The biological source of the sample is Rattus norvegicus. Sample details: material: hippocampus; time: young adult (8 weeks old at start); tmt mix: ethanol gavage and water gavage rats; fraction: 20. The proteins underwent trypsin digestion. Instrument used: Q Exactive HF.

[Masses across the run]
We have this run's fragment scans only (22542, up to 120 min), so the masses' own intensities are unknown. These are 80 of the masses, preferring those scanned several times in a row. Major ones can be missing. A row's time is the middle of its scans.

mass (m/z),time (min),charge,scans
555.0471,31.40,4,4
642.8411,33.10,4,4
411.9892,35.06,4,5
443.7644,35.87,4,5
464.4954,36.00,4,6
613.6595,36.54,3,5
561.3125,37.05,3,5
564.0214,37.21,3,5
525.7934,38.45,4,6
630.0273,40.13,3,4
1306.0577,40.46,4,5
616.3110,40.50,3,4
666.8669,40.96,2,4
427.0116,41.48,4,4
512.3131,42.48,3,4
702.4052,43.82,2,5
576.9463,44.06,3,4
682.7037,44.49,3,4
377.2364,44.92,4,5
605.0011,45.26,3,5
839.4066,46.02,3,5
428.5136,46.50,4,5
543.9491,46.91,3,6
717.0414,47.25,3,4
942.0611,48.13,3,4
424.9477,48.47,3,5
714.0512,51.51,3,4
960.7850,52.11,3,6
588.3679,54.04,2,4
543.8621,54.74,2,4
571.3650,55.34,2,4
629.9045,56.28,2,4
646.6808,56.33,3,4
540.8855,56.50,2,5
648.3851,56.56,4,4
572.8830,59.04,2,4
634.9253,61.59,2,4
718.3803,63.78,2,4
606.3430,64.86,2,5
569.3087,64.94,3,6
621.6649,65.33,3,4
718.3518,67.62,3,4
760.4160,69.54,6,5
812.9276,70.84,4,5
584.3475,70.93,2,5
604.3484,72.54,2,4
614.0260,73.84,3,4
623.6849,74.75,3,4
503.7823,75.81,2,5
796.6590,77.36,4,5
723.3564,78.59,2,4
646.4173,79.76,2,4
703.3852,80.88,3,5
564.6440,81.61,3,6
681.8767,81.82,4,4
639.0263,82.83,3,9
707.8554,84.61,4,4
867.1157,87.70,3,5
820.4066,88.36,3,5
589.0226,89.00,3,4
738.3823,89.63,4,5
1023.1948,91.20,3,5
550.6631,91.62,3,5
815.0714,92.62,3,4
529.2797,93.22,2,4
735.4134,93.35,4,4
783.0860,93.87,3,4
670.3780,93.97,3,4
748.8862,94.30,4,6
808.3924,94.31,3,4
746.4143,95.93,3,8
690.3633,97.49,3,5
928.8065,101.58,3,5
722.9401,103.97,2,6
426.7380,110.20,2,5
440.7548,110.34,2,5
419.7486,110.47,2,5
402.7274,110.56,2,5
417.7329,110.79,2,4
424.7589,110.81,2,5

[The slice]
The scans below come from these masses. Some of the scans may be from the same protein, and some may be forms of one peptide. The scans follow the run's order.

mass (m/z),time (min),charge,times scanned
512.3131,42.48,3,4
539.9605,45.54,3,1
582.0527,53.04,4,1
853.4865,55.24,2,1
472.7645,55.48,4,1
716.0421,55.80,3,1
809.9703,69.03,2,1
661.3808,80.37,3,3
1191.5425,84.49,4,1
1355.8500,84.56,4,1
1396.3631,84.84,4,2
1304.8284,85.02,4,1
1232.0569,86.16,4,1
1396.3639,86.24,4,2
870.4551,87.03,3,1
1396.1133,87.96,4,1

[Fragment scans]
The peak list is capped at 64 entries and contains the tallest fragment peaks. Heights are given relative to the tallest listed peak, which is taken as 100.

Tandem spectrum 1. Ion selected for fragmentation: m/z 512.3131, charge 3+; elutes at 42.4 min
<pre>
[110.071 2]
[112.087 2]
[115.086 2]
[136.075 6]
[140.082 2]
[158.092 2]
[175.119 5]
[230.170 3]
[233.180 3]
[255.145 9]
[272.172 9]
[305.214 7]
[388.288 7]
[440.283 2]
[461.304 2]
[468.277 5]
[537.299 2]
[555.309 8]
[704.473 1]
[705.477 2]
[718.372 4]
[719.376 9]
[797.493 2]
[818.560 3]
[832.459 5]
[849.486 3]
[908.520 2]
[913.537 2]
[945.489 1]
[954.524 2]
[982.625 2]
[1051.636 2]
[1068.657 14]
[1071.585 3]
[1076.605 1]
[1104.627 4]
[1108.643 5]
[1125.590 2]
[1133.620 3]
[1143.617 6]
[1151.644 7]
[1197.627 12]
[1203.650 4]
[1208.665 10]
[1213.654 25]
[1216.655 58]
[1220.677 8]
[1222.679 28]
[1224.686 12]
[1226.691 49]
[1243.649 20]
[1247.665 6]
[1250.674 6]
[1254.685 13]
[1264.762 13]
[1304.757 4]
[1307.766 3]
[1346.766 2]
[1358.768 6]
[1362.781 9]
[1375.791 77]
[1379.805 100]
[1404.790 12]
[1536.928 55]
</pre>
First choice: [TMTpro]-YSYLK[TMTpro]PR
Confidence in the match: fairly confident
Peak labels: 175.119 = y1 | 272.172 = y2 | 704.473 = y3 | 468.277 = b1 | 555.309 = b2 | 718.372 = b3 | 158.092 = y1-NH3 | 255.145 = y2-NH3 | 537.299 = b2-H2O | 440.283 = a1 | 112.087 = imm(R-NH3) | 136.075 = imm(Y) | 305.214 = cleaved tag

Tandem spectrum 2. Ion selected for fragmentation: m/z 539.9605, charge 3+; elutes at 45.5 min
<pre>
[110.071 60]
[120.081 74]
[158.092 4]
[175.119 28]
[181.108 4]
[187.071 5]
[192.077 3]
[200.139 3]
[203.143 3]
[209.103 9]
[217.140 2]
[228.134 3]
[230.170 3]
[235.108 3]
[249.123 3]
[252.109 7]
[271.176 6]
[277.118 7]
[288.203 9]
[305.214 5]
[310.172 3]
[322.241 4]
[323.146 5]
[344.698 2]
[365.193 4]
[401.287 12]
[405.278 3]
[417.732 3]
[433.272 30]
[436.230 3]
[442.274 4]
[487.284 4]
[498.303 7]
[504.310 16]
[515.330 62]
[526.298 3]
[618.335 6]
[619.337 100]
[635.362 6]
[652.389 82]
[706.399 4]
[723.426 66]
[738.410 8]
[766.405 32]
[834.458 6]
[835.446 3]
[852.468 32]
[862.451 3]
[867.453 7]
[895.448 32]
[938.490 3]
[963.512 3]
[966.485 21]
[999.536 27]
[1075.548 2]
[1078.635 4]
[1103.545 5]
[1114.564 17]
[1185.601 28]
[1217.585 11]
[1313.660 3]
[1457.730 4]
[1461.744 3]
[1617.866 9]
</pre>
First choice: [TMTpro]-QADFEAHNILR
Confidence in the match: confident
Peak labels: 175.119 = y1 | 288.203 = y2 | 401.287 = y3 | 515.330 = y4 | 652.389 = y5 | 723.426 = y6 | 852.468 = y7 | 999.536 = y8 | 1114.564 = y9 | 1185.601 = y10 | 433.272 = b1 | 504.310 = b2 | 619.337 = b3 | 766.405 = b4 | 895.448 = b5 | 966.485 = b6 | 1103.545 = b7 | 1217.585 = b8 | 158.092 = y1-NH3 | 271.176 = y2-NH3 | 498.303 = y4-NH3 | 635.362 = y5-NH3 | 706.399 = y6-NH3 | 834.458 = y7-H2O | 835.446 = y7-NH3 | 417.732 = y7-H2O++ | 487.284 = b2-NH3 | 405.278 = a1 | 738.410 = a4 | 867.453 = a5 | 938.490 = a6 | 1075.548 = a7 | 1617.866 = precursor | 181.108 = internal-AH-CO | 187.071 = internal-AD | 200.139 = internal-NI-CO | 209.103 = internal-AH | 228.134 = internal-NI | 249.123 = internal-FE-CO | 252.109 = internal-HN | 277.118 = internal-FE | 323.146 = internal-AHN | 365.193 = internal-HNI | 436.230 = internal-AHNI | 110.071 = imm(H) | 120.081 = imm(F) | 305.214 = cleaved tag

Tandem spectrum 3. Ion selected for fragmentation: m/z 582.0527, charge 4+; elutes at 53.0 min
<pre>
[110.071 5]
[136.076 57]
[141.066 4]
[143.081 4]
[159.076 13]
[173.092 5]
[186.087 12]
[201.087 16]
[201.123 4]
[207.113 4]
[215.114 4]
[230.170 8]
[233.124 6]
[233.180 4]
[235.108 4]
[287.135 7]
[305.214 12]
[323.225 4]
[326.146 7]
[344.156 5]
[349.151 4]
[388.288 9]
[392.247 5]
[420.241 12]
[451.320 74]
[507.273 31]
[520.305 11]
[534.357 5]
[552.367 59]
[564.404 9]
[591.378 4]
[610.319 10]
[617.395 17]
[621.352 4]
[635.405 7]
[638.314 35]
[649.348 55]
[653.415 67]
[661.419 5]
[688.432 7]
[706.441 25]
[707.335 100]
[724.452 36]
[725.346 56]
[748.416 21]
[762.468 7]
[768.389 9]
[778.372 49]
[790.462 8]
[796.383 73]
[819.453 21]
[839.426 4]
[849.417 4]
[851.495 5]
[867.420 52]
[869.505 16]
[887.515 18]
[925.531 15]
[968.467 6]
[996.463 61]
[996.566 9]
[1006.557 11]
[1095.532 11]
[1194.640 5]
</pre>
First choice: [TMTpro]-DSMSAAEVGTGQYATTK[TMTpro]
Confidence in the match: confident
Peak labels: 451.320 = y1 | 552.367 = y2 | 653.415 = y3 | 724.452 = y4 | 887.515 = y5 | 420.241 = b1 | 507.273 = b2 | 638.314 = b3 | 725.346 = b4 | 796.383 = b5 | 867.420 = b6 | 996.463 = b7 | 1095.532 = b8 | 534.357 = y2-H2O | 635.405 = y3-H2O | 706.441 = y4-H2O | 869.505 = y5-H2O | 707.335 = b4-H2O | 778.372 = b5-H2O | 849.417 = b6-H2O | 392.247 = a1 | 610.319 = a3 | 768.389 = a5 | 839.426 = a6 | 968.467 = a7 | 141.066 = internal-SA-H2O | 143.081 = internal-AA | 159.076 = internal-SA | 173.092 = internal-AT | 186.087 = internal-GQ | 201.087 = internal-AE | 207.113 = internal-YA-CO | 235.108 = internal-YA | 287.135 = internal-TGQ | 344.156 = internal-GTGQ | 349.151 = internal-GQY | 136.076 = imm(Y) | 305.214 = cleaved tag

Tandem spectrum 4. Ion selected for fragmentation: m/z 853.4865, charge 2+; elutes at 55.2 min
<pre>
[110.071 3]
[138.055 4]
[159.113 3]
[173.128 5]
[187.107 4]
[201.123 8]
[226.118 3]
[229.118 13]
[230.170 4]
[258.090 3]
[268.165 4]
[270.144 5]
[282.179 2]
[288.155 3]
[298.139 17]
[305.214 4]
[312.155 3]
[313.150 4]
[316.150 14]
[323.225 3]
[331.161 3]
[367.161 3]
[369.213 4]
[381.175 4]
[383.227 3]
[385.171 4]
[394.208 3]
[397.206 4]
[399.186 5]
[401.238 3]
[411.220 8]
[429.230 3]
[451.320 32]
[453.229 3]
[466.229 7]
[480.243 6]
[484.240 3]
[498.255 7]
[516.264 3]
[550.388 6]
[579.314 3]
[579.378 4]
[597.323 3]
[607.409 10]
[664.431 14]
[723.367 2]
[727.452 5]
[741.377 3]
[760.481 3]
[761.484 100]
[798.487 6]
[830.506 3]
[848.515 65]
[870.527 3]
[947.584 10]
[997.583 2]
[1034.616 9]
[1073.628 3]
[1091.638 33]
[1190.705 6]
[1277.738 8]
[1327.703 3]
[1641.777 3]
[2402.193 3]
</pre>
First choice: VESISVGSVSPGGVK[TMTpro]
Confidence in the match: confident
Peak labels: 451.320 = y1 | 550.388 = y2 | 607.409 = y3 | 664.431 = y4 | 761.484 = y5 | 848.515 = y6 | 947.584 = y7 | 1034.616 = y8 | 1091.638 = y9 | 1190.705 = y10 | 1277.738 = y11 | 229.118 = b2 | 316.150 = b3 | 429.230 = b4 | 516.264 = b5 | 830.506 = y6-H2O | 1073.628 = y9-H2O | 298.139 = b3-H2O | 411.220 = b4-H2O | 498.255 = b5-H2O | 597.323 = b6-H2O | 741.377 = b8-H2O | 201.123 = a2 | 288.155 = a3 | 401.238 = a4 | 159.113 = internal-SV-CO | 187.107 = internal-SV | 331.161 = internal-SVGS | 305.214 = cleaved tag

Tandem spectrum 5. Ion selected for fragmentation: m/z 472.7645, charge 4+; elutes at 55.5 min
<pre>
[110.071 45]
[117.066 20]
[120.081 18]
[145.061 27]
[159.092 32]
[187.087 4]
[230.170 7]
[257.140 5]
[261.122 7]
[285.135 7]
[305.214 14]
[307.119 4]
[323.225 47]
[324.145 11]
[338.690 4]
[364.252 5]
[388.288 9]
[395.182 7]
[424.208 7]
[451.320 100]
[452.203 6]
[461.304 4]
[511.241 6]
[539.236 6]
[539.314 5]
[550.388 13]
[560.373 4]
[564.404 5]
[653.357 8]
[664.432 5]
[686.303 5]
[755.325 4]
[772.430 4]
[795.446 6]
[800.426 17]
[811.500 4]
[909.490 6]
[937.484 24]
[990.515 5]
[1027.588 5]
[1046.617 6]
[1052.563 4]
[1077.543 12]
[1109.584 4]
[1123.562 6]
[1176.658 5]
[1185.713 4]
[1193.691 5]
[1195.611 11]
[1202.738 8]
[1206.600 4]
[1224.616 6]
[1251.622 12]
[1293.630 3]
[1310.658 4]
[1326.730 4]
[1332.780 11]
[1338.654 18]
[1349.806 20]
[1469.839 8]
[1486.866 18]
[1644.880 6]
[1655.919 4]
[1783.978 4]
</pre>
First choice: [TMTpro]-SGAWHFSFNVK[TMTpro]
Confidence in the match: confident
Peak labels: 451.320 = y1 | 550.388 = y2 | 664.432 = y3 | 811.500 = y4 | 990.515 = b6 | 1077.543 = b7 | 1224.616 = b8 | 1338.654 = b9 | 1027.588 = y6-H2O | 1206.600 = b8-H2O | 364.252 = a1 | 1310.658 = a9 | 395.182 = internal-AWH | 452.203 = internal-GAWH | 110.071 = imm(H) | 120.081 = imm(F) | 159.092 = imm(W) | 305.214 = cleaved tag

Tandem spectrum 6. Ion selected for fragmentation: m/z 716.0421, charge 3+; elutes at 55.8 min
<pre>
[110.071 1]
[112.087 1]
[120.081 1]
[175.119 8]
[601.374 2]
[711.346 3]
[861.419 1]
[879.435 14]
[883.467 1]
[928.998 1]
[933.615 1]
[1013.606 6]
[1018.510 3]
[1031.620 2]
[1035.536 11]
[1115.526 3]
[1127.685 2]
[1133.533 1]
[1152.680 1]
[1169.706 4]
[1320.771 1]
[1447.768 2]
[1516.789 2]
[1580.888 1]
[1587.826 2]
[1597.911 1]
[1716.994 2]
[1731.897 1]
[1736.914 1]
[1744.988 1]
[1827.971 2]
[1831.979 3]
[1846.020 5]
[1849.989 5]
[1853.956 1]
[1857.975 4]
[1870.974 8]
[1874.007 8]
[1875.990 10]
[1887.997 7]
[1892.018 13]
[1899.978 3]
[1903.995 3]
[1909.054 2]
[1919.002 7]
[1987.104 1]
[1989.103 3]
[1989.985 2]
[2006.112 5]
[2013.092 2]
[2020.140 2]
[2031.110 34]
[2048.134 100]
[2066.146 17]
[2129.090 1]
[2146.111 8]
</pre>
First choice: [TMTpro]-RAS[Phospho]ALIDRPAPYFER
Confidence in the match: confident
Peak labels: 175.119 = y1 | 711.346 = y5 | 879.435 = y7 | 1035.536 = y8 | 1447.768 = y12 | 883.467 = b5 | 861.419 = y7-H2O | 1018.510 = y8-NH3 | 1133.533 = y9-NH3 | 1516.789 = y13-H3PO4 | 1587.826 = y14-H3PO4 | 601.374 = b3-H3PO4 | 1013.606 = b7-H3PO4 | 1169.706 = b8-H3PO4 | 1597.911 = b12-H3PO4 | 1744.988 = b13-H3PO4 | 1874.007 = b14-H3PO4 | 2146.111 = precursor | 112.087 = imm(R-NH3) | 120.081 = imm(F)

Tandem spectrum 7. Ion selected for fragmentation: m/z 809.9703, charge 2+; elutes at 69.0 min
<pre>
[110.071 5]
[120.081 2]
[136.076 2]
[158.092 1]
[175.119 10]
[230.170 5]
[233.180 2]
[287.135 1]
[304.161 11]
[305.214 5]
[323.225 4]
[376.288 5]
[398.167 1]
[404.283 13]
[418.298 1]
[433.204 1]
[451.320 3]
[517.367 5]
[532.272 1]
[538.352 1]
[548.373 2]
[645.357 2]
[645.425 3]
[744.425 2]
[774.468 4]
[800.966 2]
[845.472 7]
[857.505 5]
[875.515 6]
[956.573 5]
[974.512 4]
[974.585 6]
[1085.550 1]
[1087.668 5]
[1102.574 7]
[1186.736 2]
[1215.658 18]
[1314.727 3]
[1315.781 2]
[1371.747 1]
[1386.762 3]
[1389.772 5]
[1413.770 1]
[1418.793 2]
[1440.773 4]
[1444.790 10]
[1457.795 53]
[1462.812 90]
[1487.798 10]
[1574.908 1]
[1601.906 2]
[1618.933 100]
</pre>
First choice: [TMTpro]-VLQETVLVEER
Confidence in the match: confident
Peak labels: 175.119 = y1 | 304.161 = y2 | 433.204 = y3 | 532.272 = y4 | 645.357 = y5 | 744.425 = y6 | 845.472 = y7 | 974.512 = y8 | 1102.574 = y9 | 1215.658 = y10 | 404.283 = b1 | 517.367 = b2 | 645.425 = b3 | 774.468 = b4 | 875.515 = b5 | 974.585 = b6 | 1087.668 = b7 | 1186.736 = b8 | 1315.781 = b9 | 158.092 = y1-NH3 | 287.135 = y2-NH3 | 1085.550 = y9-NH3 | 857.505 = b5-H2O | 956.573 = b6-H2O | 376.288 = a1 | 800.966 = precursor-H2O++ | 1618.933 = precursor | 305.214 = cleaved tag

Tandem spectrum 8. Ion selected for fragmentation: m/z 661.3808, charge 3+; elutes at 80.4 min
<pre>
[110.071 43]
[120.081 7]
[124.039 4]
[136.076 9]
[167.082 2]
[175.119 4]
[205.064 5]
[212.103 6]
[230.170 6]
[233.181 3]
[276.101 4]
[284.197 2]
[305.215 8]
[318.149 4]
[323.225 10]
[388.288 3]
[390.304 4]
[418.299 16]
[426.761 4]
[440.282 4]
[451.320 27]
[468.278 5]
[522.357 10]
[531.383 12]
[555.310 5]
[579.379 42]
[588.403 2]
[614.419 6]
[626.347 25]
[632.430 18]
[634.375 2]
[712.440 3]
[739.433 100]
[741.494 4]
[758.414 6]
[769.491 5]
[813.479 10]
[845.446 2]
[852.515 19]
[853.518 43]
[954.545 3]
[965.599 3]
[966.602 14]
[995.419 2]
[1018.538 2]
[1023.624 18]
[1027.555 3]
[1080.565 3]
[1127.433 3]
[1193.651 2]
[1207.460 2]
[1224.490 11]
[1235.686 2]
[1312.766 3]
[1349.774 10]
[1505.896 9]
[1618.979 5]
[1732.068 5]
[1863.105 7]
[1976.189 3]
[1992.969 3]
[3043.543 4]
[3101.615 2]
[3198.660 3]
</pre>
First choice: [TMTpro]-YSALILGM[Oxidation]AYGAK[TMTpro]
Confidence in the match: confident
Peak labels: 451.320 = y1 | 522.357 = y2 | 579.379 = y3 | 813.479 = y5 | 468.278 = b1 | 555.310 = b2 | 626.347 = b3 | 739.433 = b4 | 852.515 = b5 | 965.599 = b6 | 440.282 = a1 | 205.064 = internal-GM[Oxidation] | 276.101 = internal-GM[Oxidation]A | 284.197 = internal-ILG | 318.149 = internal-LGM[Oxidation] | 136.076 = imm(Y) | 305.215 = cleaved tag

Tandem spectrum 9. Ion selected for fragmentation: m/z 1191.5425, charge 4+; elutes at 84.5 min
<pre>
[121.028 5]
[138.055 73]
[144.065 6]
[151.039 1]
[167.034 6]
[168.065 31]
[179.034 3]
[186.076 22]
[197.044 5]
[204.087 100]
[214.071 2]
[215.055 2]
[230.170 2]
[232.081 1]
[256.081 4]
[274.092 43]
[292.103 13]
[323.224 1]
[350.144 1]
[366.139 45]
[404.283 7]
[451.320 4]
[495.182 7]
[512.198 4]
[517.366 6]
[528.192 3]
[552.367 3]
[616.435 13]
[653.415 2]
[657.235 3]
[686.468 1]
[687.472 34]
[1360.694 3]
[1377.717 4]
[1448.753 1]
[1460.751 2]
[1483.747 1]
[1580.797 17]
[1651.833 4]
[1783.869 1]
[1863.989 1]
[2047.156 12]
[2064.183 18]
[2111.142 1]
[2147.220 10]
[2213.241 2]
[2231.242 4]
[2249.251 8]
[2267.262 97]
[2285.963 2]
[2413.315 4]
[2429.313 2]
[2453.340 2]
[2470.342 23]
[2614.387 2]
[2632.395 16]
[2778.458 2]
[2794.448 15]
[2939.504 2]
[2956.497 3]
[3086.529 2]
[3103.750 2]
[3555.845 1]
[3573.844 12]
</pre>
First choice: [TMTpro]-VLVAPPSEEANTTK[TMTpro] with an N-glycan of about 2699 Da, composition not settled
Confidence in the match: fairly confident
Peak labels: 451.320 = y1 | 552.367 = y2 | 653.415 = y3 | 1377.717 = y10 | 1448.753 = y11 | 404.283 = b1 | 517.366 = b2 | 616.435 = b3 | 687.472 = b4 | 1360.694 = y10-NH3 | 138.055 = ox HexNAc fragment | 144.065 = ox HexNAc fragment | 168.065 = ox HexNAc-2H2O | 186.076 = ox HexNAc-H2O | 204.087 = ox HexNAc | 274.092 = ox NeuAc-H2O | 292.103 = ox NeuAc | 366.139 = ox HexHexNAc | 528.192 = ox Hex2HexNAc | 657.235 = ox HexHexNAcNeuAc | 2064.183 = Y0 | 2267.262 = Y1 | 2470.342 = Y2 | 2632.395 = Y3 | 2794.448 = Y4 | 2956.497 = Y5

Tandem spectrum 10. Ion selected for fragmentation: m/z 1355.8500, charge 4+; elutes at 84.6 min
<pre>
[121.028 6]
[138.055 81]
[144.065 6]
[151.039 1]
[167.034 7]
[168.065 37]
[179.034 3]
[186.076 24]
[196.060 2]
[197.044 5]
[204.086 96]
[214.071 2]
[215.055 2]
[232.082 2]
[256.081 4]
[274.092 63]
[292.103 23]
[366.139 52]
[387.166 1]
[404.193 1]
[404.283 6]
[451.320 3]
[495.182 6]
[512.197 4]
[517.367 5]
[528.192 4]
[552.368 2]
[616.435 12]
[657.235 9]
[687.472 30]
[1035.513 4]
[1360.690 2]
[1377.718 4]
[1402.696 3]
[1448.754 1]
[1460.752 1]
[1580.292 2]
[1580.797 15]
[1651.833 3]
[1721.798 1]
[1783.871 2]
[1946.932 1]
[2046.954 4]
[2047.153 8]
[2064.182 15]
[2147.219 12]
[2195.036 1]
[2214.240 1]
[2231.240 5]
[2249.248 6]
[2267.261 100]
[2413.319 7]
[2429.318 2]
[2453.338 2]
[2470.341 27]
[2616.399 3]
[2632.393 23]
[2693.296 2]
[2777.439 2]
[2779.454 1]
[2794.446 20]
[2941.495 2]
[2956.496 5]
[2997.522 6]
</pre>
First choice: [TMTpro]-VLVAPPSEEANTTK[TMTpro] with an N-glycan of about 3356 Da, composition not settled
Confidence in the match: fairly confident
Peak labels: 451.320 = y1 | 552.368 = y2 | 1377.718 = y10 | 1448.754 = y11 | 404.283 = b1 | 517.367 = b2 | 616.435 = b3 | 687.472 = b4 | 1360.690 = y10-NH3 | 138.055 = ox HexNAc fragment | 144.065 = ox HexNAc fragment | 168.065 = ox HexNAc-2H2O | 186.076 = ox HexNAc-H2O | 204.086 = ox HexNAc | 274.092 = ox NeuAc-H2O | 292.103 = ox NeuAc | 366.139 = ox HexHexNAc | 512.197 = ox HexHexNAcFuc | 528.192 = ox Hex2HexNAc | 657.235 = ox HexHexNAcNeuAc | 2064.182 = Y0 | 2267.261 = Y1 | 2413.319 = Y1+Fuc | 2470.341 = Y2 | 2616.399 = Y2+Fuc | 2632.393 = Y3 | 2794.446 = Y4 | 2956.496 = Y5

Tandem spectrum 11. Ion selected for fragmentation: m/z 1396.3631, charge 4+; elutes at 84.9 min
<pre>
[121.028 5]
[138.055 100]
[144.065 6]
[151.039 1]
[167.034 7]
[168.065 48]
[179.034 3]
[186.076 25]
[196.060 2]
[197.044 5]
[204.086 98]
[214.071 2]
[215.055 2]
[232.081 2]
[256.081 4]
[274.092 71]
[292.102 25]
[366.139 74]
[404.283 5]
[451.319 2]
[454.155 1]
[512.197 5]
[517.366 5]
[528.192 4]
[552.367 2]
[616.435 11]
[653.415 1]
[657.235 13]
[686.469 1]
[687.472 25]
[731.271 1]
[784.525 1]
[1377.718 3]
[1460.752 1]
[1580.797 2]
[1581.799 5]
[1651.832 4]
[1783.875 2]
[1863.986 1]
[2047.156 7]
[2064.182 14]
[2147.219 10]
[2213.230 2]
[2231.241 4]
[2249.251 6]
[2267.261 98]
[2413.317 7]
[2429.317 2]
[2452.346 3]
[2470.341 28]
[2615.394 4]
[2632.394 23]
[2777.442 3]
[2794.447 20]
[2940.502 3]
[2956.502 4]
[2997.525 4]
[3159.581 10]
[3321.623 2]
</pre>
First choice: [TMTpro]-VLVAPPSEEANTTK[TMTpro] with an N-glycan of about 3518 Da, composition not settled
Confidence in the match: fairly confident
Peak labels: 451.319 = y1 | 552.367 = y2 | 653.415 = y3 | 1377.718 = y10 | 404.283 = b1 | 517.366 = b2 | 616.435 = b3 | 687.472 = b4 | 784.525 = b5 | 138.055 = ox HexNAc fragment | 144.065 = ox HexNAc fragment | 168.065 = ox HexNAc-2H2O | 186.076 = ox HexNAc-H2O | 204.086 = ox HexNAc | 274.092 = ox NeuAc-H2O | 292.102 = ox NeuAc | 366.139 = ox HexHexNAc | 512.197 = ox HexHexNAcFuc | 528.192 = ox Hex2HexNAc | 657.235 = ox HexHexNAcNeuAc | 2064.182 = Y0 | 2267.261 = Y1 | 2413.317 = Y1+Fuc | 2470.341 = Y2 | 2632.394 = Y3 | 2794.447 = Y4 | 2956.502 = Y5

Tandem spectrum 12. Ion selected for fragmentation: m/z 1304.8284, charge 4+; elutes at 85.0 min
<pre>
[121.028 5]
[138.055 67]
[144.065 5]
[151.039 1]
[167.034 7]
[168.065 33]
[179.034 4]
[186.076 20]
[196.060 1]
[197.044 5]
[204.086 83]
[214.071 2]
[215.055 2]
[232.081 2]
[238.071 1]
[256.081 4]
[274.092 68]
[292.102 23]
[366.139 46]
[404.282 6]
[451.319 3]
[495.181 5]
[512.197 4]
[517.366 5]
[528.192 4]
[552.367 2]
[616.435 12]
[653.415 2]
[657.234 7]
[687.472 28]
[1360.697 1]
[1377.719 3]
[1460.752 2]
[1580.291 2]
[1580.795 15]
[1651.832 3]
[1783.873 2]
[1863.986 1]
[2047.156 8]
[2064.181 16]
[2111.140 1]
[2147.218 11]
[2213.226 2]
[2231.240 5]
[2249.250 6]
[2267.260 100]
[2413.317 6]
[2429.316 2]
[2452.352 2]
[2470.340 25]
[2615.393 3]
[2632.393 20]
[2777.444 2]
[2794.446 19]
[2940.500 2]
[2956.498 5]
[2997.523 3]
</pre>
First choice: [TMTpro]-VLVAPPSEEANTTK[TMTpro], glycosylated (about 3152 Da of glycan, composition uncertain)
Confidence in the match: fairly confident
Peak labels: 451.319 = y1 | 552.367 = y2 | 653.415 = y3 | 1377.719 = y10 | 404.282 = b1 | 517.366 = b2 | 616.435 = b3 | 687.472 = b4 | 1360.697 = y10-NH3 | 138.055 = ox HexNAc fragment | 144.065 = ox HexNAc fragment | 168.065 = ox HexNAc-2H2O | 186.076 = ox HexNAc-H2O | 204.086 = ox HexNAc | 274.092 = ox NeuAc-H2O | 292.102 = ox NeuAc | 366.139 = ox HexHexNAc | 528.192 = ox Hex2HexNAc | 657.234 = ox HexHexNAcNeuAc | 2064.181 = Y0 | 2267.260 = Y1 | 2470.340 = Y2 | 2632.393 = Y3 | 2794.446 = Y4 | 2956.498 = Y5

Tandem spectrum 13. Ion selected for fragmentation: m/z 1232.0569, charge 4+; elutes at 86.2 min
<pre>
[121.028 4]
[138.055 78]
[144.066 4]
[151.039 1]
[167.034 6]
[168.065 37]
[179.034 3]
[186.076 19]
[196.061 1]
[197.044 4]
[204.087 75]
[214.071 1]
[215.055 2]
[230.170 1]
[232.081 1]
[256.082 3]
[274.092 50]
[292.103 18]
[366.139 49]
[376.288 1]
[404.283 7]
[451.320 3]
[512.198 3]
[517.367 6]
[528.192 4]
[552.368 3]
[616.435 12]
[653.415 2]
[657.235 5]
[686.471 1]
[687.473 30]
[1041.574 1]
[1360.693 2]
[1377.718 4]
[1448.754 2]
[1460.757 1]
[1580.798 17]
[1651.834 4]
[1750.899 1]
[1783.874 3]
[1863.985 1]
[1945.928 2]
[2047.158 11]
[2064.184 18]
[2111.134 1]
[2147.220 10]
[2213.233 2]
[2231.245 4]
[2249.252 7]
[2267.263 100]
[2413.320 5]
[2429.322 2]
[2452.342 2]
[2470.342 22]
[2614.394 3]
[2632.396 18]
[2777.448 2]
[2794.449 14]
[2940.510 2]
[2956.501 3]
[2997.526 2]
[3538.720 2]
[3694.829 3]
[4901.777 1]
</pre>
First choice: [TMTpro]-VLVAPPSEEANTTK[TMTpro] plus an N-glycan near 2861 Da; its composition is open
Confidence in the match: fairly confident
Peak labels: 451.320 = y1 | 552.368 = y2 | 653.415 = y3 | 1377.718 = y10 | 1448.754 = y11 | 404.283 = b1 | 517.367 = b2 | 616.435 = b3 | 687.473 = b4 | 1360.693 = y10-NH3 | 376.288 = a1 | 138.055 = ox HexNAc fragment | 144.066 = ox HexNAc fragment | 168.065 = ox HexNAc-2H2O | 186.076 = ox HexNAc-H2O | 204.087 = ox HexNAc | 274.092 = ox NeuAc-H2O | 292.103 = ox NeuAc | 366.139 = ox HexHexNAc | 528.192 = ox Hex2HexNAc | 657.235 = ox HexHexNAcNeuAc | 2064.184 = Y0 | 2267.263 = Y1 | 2470.342 = Y2 | 2632.396 = Y3 | 2794.449 = Y4 | 2956.501 = Y5

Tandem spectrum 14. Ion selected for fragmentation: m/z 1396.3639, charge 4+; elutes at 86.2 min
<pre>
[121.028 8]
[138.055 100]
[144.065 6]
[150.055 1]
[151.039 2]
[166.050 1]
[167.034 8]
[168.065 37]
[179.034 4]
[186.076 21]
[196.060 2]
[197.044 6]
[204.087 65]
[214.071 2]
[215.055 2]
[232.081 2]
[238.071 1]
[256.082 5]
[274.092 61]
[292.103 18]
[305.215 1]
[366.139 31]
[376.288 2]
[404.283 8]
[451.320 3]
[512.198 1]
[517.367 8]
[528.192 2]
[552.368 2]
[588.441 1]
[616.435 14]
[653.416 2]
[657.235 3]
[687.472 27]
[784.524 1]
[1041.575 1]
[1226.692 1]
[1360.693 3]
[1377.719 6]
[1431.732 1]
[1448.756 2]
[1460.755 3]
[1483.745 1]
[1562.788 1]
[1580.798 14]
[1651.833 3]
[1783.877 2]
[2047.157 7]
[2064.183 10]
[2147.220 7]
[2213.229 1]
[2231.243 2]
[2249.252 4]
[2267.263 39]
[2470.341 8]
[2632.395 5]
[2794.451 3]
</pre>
First choice: [TMTpro]-VLVAPPSEEANTTK[TMTpro], glycosylated (about 3518 Da of glycan, composition uncertain)
Confidence in the match: fairly confident
Peak labels: 451.320 = y1 | 552.368 = y2 | 653.416 = y3 | 1377.719 = y10 | 1448.756 = y11 | 404.283 = b1 | 517.367 = b2 | 616.435 = b3 | 687.472 = b4 | 784.524 = b5 | 1226.692 = b9 | 1360.693 = y10-NH3 | 1431.732 = y11-NH3 | 376.288 = a1 | 588.441 = a3 | 138.055 = ox HexNAc fragment | 144.065 = ox HexNAc fragment | 168.065 = ox HexNAc-2H2O | 186.076 = ox HexNAc-H2O | 204.087 = ox HexNAc | 274.092 = ox NeuAc-H2O | 292.103 = ox NeuAc | 366.139 = ox HexHexNAc | 512.198 = ox HexHexNAcFuc | 528.192 = ox Hex2HexNAc | 657.235 = ox HexHexNAcNeuAc | 2064.183 = Y0 | 2267.263 = Y1 | 2470.341 = Y2 | 2632.395 = Y3 | 2794.451 = Y4 | 305.215 = cleaved tag

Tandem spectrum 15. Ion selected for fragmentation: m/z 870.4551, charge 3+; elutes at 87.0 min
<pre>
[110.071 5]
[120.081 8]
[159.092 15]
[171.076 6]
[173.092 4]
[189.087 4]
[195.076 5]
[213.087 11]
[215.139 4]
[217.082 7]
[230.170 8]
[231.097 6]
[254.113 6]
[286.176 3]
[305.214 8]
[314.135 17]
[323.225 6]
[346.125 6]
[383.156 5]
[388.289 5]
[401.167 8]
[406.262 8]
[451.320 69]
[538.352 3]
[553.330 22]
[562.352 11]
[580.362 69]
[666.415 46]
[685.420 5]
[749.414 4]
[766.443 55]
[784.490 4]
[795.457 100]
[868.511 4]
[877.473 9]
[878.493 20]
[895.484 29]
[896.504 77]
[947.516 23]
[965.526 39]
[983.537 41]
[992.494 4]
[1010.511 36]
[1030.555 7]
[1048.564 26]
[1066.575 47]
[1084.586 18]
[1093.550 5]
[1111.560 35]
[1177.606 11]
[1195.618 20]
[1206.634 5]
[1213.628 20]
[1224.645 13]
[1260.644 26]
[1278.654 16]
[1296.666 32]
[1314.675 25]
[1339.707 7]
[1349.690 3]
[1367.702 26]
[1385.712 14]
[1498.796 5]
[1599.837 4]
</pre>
First choice: [TMTpro]-TFLETSTETALTN[Deamidated]EWEK[TMTpro]
Confidence in the match: confident
Peak labels: 451.320 = y1 | 580.362 = y2 | 766.443 = y3 | 895.484 = y4 | 1010.511 = y5 | 1111.560 = y6 | 1224.645 = y7 | 406.262 = b1 | 553.330 = b2 | 666.415 = b3 | 795.457 = b4 | 896.504 = b5 | 983.537 = b6 | 1084.586 = b7 | 1213.628 = b8 | 1314.675 = b9 | 1385.712 = b10 | 1498.796 = b11 | 1599.837 = b12 | 562.352 = y2-H2O | 749.414 = y3-NH3 | 877.473 = y4-H2O | 992.494 = y5-H2O | 1093.550 = y6-H2O | 1206.634 = y7-H2O | 1278.654 = y8-NH3 | 878.493 = b5-H2O | 965.526 = b6-H2O | 1066.575 = b7-H2O | 1195.618 = b8-H2O | 1296.666 = b9-H2O | 1367.702 = b10-H2O | 868.511 = a5 | 171.076 = internal-TS-H2O | 173.092 = internal-TA | 189.087 = internal-TS | 213.087 = internal-ET-H2O | 215.139 = internal-LT | 217.082 = internal-TN[Deamidated] | 231.097 = internal-ET | 286.176 = internal-TAL | 346.125 = internal-TN[Deamidated]E | 120.081 = imm(F) | 159.092 = imm(W) | 305.214 = cleaved tag

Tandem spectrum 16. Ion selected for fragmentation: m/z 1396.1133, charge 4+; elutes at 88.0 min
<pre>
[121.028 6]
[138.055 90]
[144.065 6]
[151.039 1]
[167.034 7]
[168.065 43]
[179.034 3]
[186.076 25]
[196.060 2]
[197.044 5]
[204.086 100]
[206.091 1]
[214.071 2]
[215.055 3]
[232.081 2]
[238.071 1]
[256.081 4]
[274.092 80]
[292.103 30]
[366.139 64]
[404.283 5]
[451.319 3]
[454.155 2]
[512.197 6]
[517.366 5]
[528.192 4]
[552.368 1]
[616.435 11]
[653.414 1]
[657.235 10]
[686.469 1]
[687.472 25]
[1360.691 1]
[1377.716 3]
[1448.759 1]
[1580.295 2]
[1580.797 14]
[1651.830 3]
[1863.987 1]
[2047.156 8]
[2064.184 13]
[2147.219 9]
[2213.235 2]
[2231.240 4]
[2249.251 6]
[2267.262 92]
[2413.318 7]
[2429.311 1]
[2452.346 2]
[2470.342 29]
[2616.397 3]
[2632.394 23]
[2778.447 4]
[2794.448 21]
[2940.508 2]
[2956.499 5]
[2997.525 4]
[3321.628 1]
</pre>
First choice: [TMTpro]-VLVAPPSEEANTTK[TMTpro] with an N-glycan of about 3517 Da, composition not settled
Confidence in the match: fairly confident
Peak labels: 451.319 = y1 | 552.368 = y2 | 653.414 = y3 | 1377.716 = y10 | 1448.759 = y11 | 404.283 = b1 | 517.366 = b2 | 616.435 = b3 | 687.472 = b4 | 1360.691 = y10-NH3 | 138.055 = ox HexNAc fragment | 144.065 = ox HexNAc fragment | 168.065 = ox HexNAc-2H2O | 186.076 = ox HexNAc-H2O | 204.086 = ox HexNAc | 274.092 = ox NeuAc-H2O | 292.103 = ox NeuAc | 366.139 = ox HexHexNAc | 528.192 = ox Hex2HexNAc | 657.235 = ox HexHexNAcNeuAc | 2064.184 = Y0 | 2267.262 = Y1 | 2470.342 = Y2 | 2632.394 = Y3 | 2794.448 = Y4 | 2956.499 = Y5

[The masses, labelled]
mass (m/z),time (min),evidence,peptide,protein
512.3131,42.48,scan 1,[TMTpro]-YSYLK[TMTpro]PR,Atp5me
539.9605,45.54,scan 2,[TMTpro]-QADFEAHNILR,Gmps
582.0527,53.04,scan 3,[TMTpro]-DSMSAAEVGTGQYATTK[TMTpro],Epb41l3
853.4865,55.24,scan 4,VESISVGSVSPGGVK[TMTpro],Epb41l3
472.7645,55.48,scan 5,[TMTpro]-SGAWHFSFNVK[TMTpro],Epb41l3
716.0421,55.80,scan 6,[TMTpro]-RAS[Phospho]ALIDRPAPYFER,Epb41l3
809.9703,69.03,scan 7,[TMTpro]-VLQETVLVEER,Epb41l3
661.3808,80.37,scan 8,[TMTpro]-YSALILGM[Oxidation]AYGAK[TMTpro],Atp5me
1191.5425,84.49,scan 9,[TMTpro]-VLVAPPSEEANTTK[TMTpro] plus an N-glycan near 2699 Da; its composition is open,Slc1a2
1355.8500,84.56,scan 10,"[TMTpro]-VLVAPPSEEANTTK[TMTpro] with an N-glycan of about 3356 Da, composition not settled",Slc1a2
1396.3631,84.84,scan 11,"[TMTpro]-VLVAPPSEEANTTK[TMTpro], glycosylated (about 3518 Da of glycan, composition uncertain)",Slc1a2
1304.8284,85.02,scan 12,[TMTpro]-VLVAPPSEEANTTK[TMTpro] carrying about 3152 Da of N-glycan of unsettled composition,Slc1a2
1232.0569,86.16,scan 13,"[TMTpro]-VLVAPPSEEANTTK[TMTpro], glycosylated (about 2861 Da of glycan, composition uncertain)",Slc1a2
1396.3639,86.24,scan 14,"[TMTpro]-VLVAPPSEEANTTK[TMTpro] with an N-glycan of about 3518 Da, composition not settled",Slc1a2
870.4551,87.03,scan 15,[TMTpro]-TFLETSTETALTN[Deamidated]EWEK[TMTpro],Epb41l3
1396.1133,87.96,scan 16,[TMTpro]-VLVAPPSEEANTTK[TMTpro] plus an N-glycan near 3517 Da; its composition is open,Slc1a2

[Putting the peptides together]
- Scans 1 and 8: 2 peptides of ATP synthase F(0) complex subunit e, mitochondrial (Atp5me, P29419). These scans cover residues 16-28 and 30-36 of its 71 residues.
- Scans 3, 4, 5, 6, 7 and 15: 6 peptides of Erythrocyte membrane protein band 4.1-like 3 (Epb41l3, A6KF70). These scans cover residues 180-190, 421-435, 462-478, 757-773, 867-877 and 971-985 of its 1105 residues.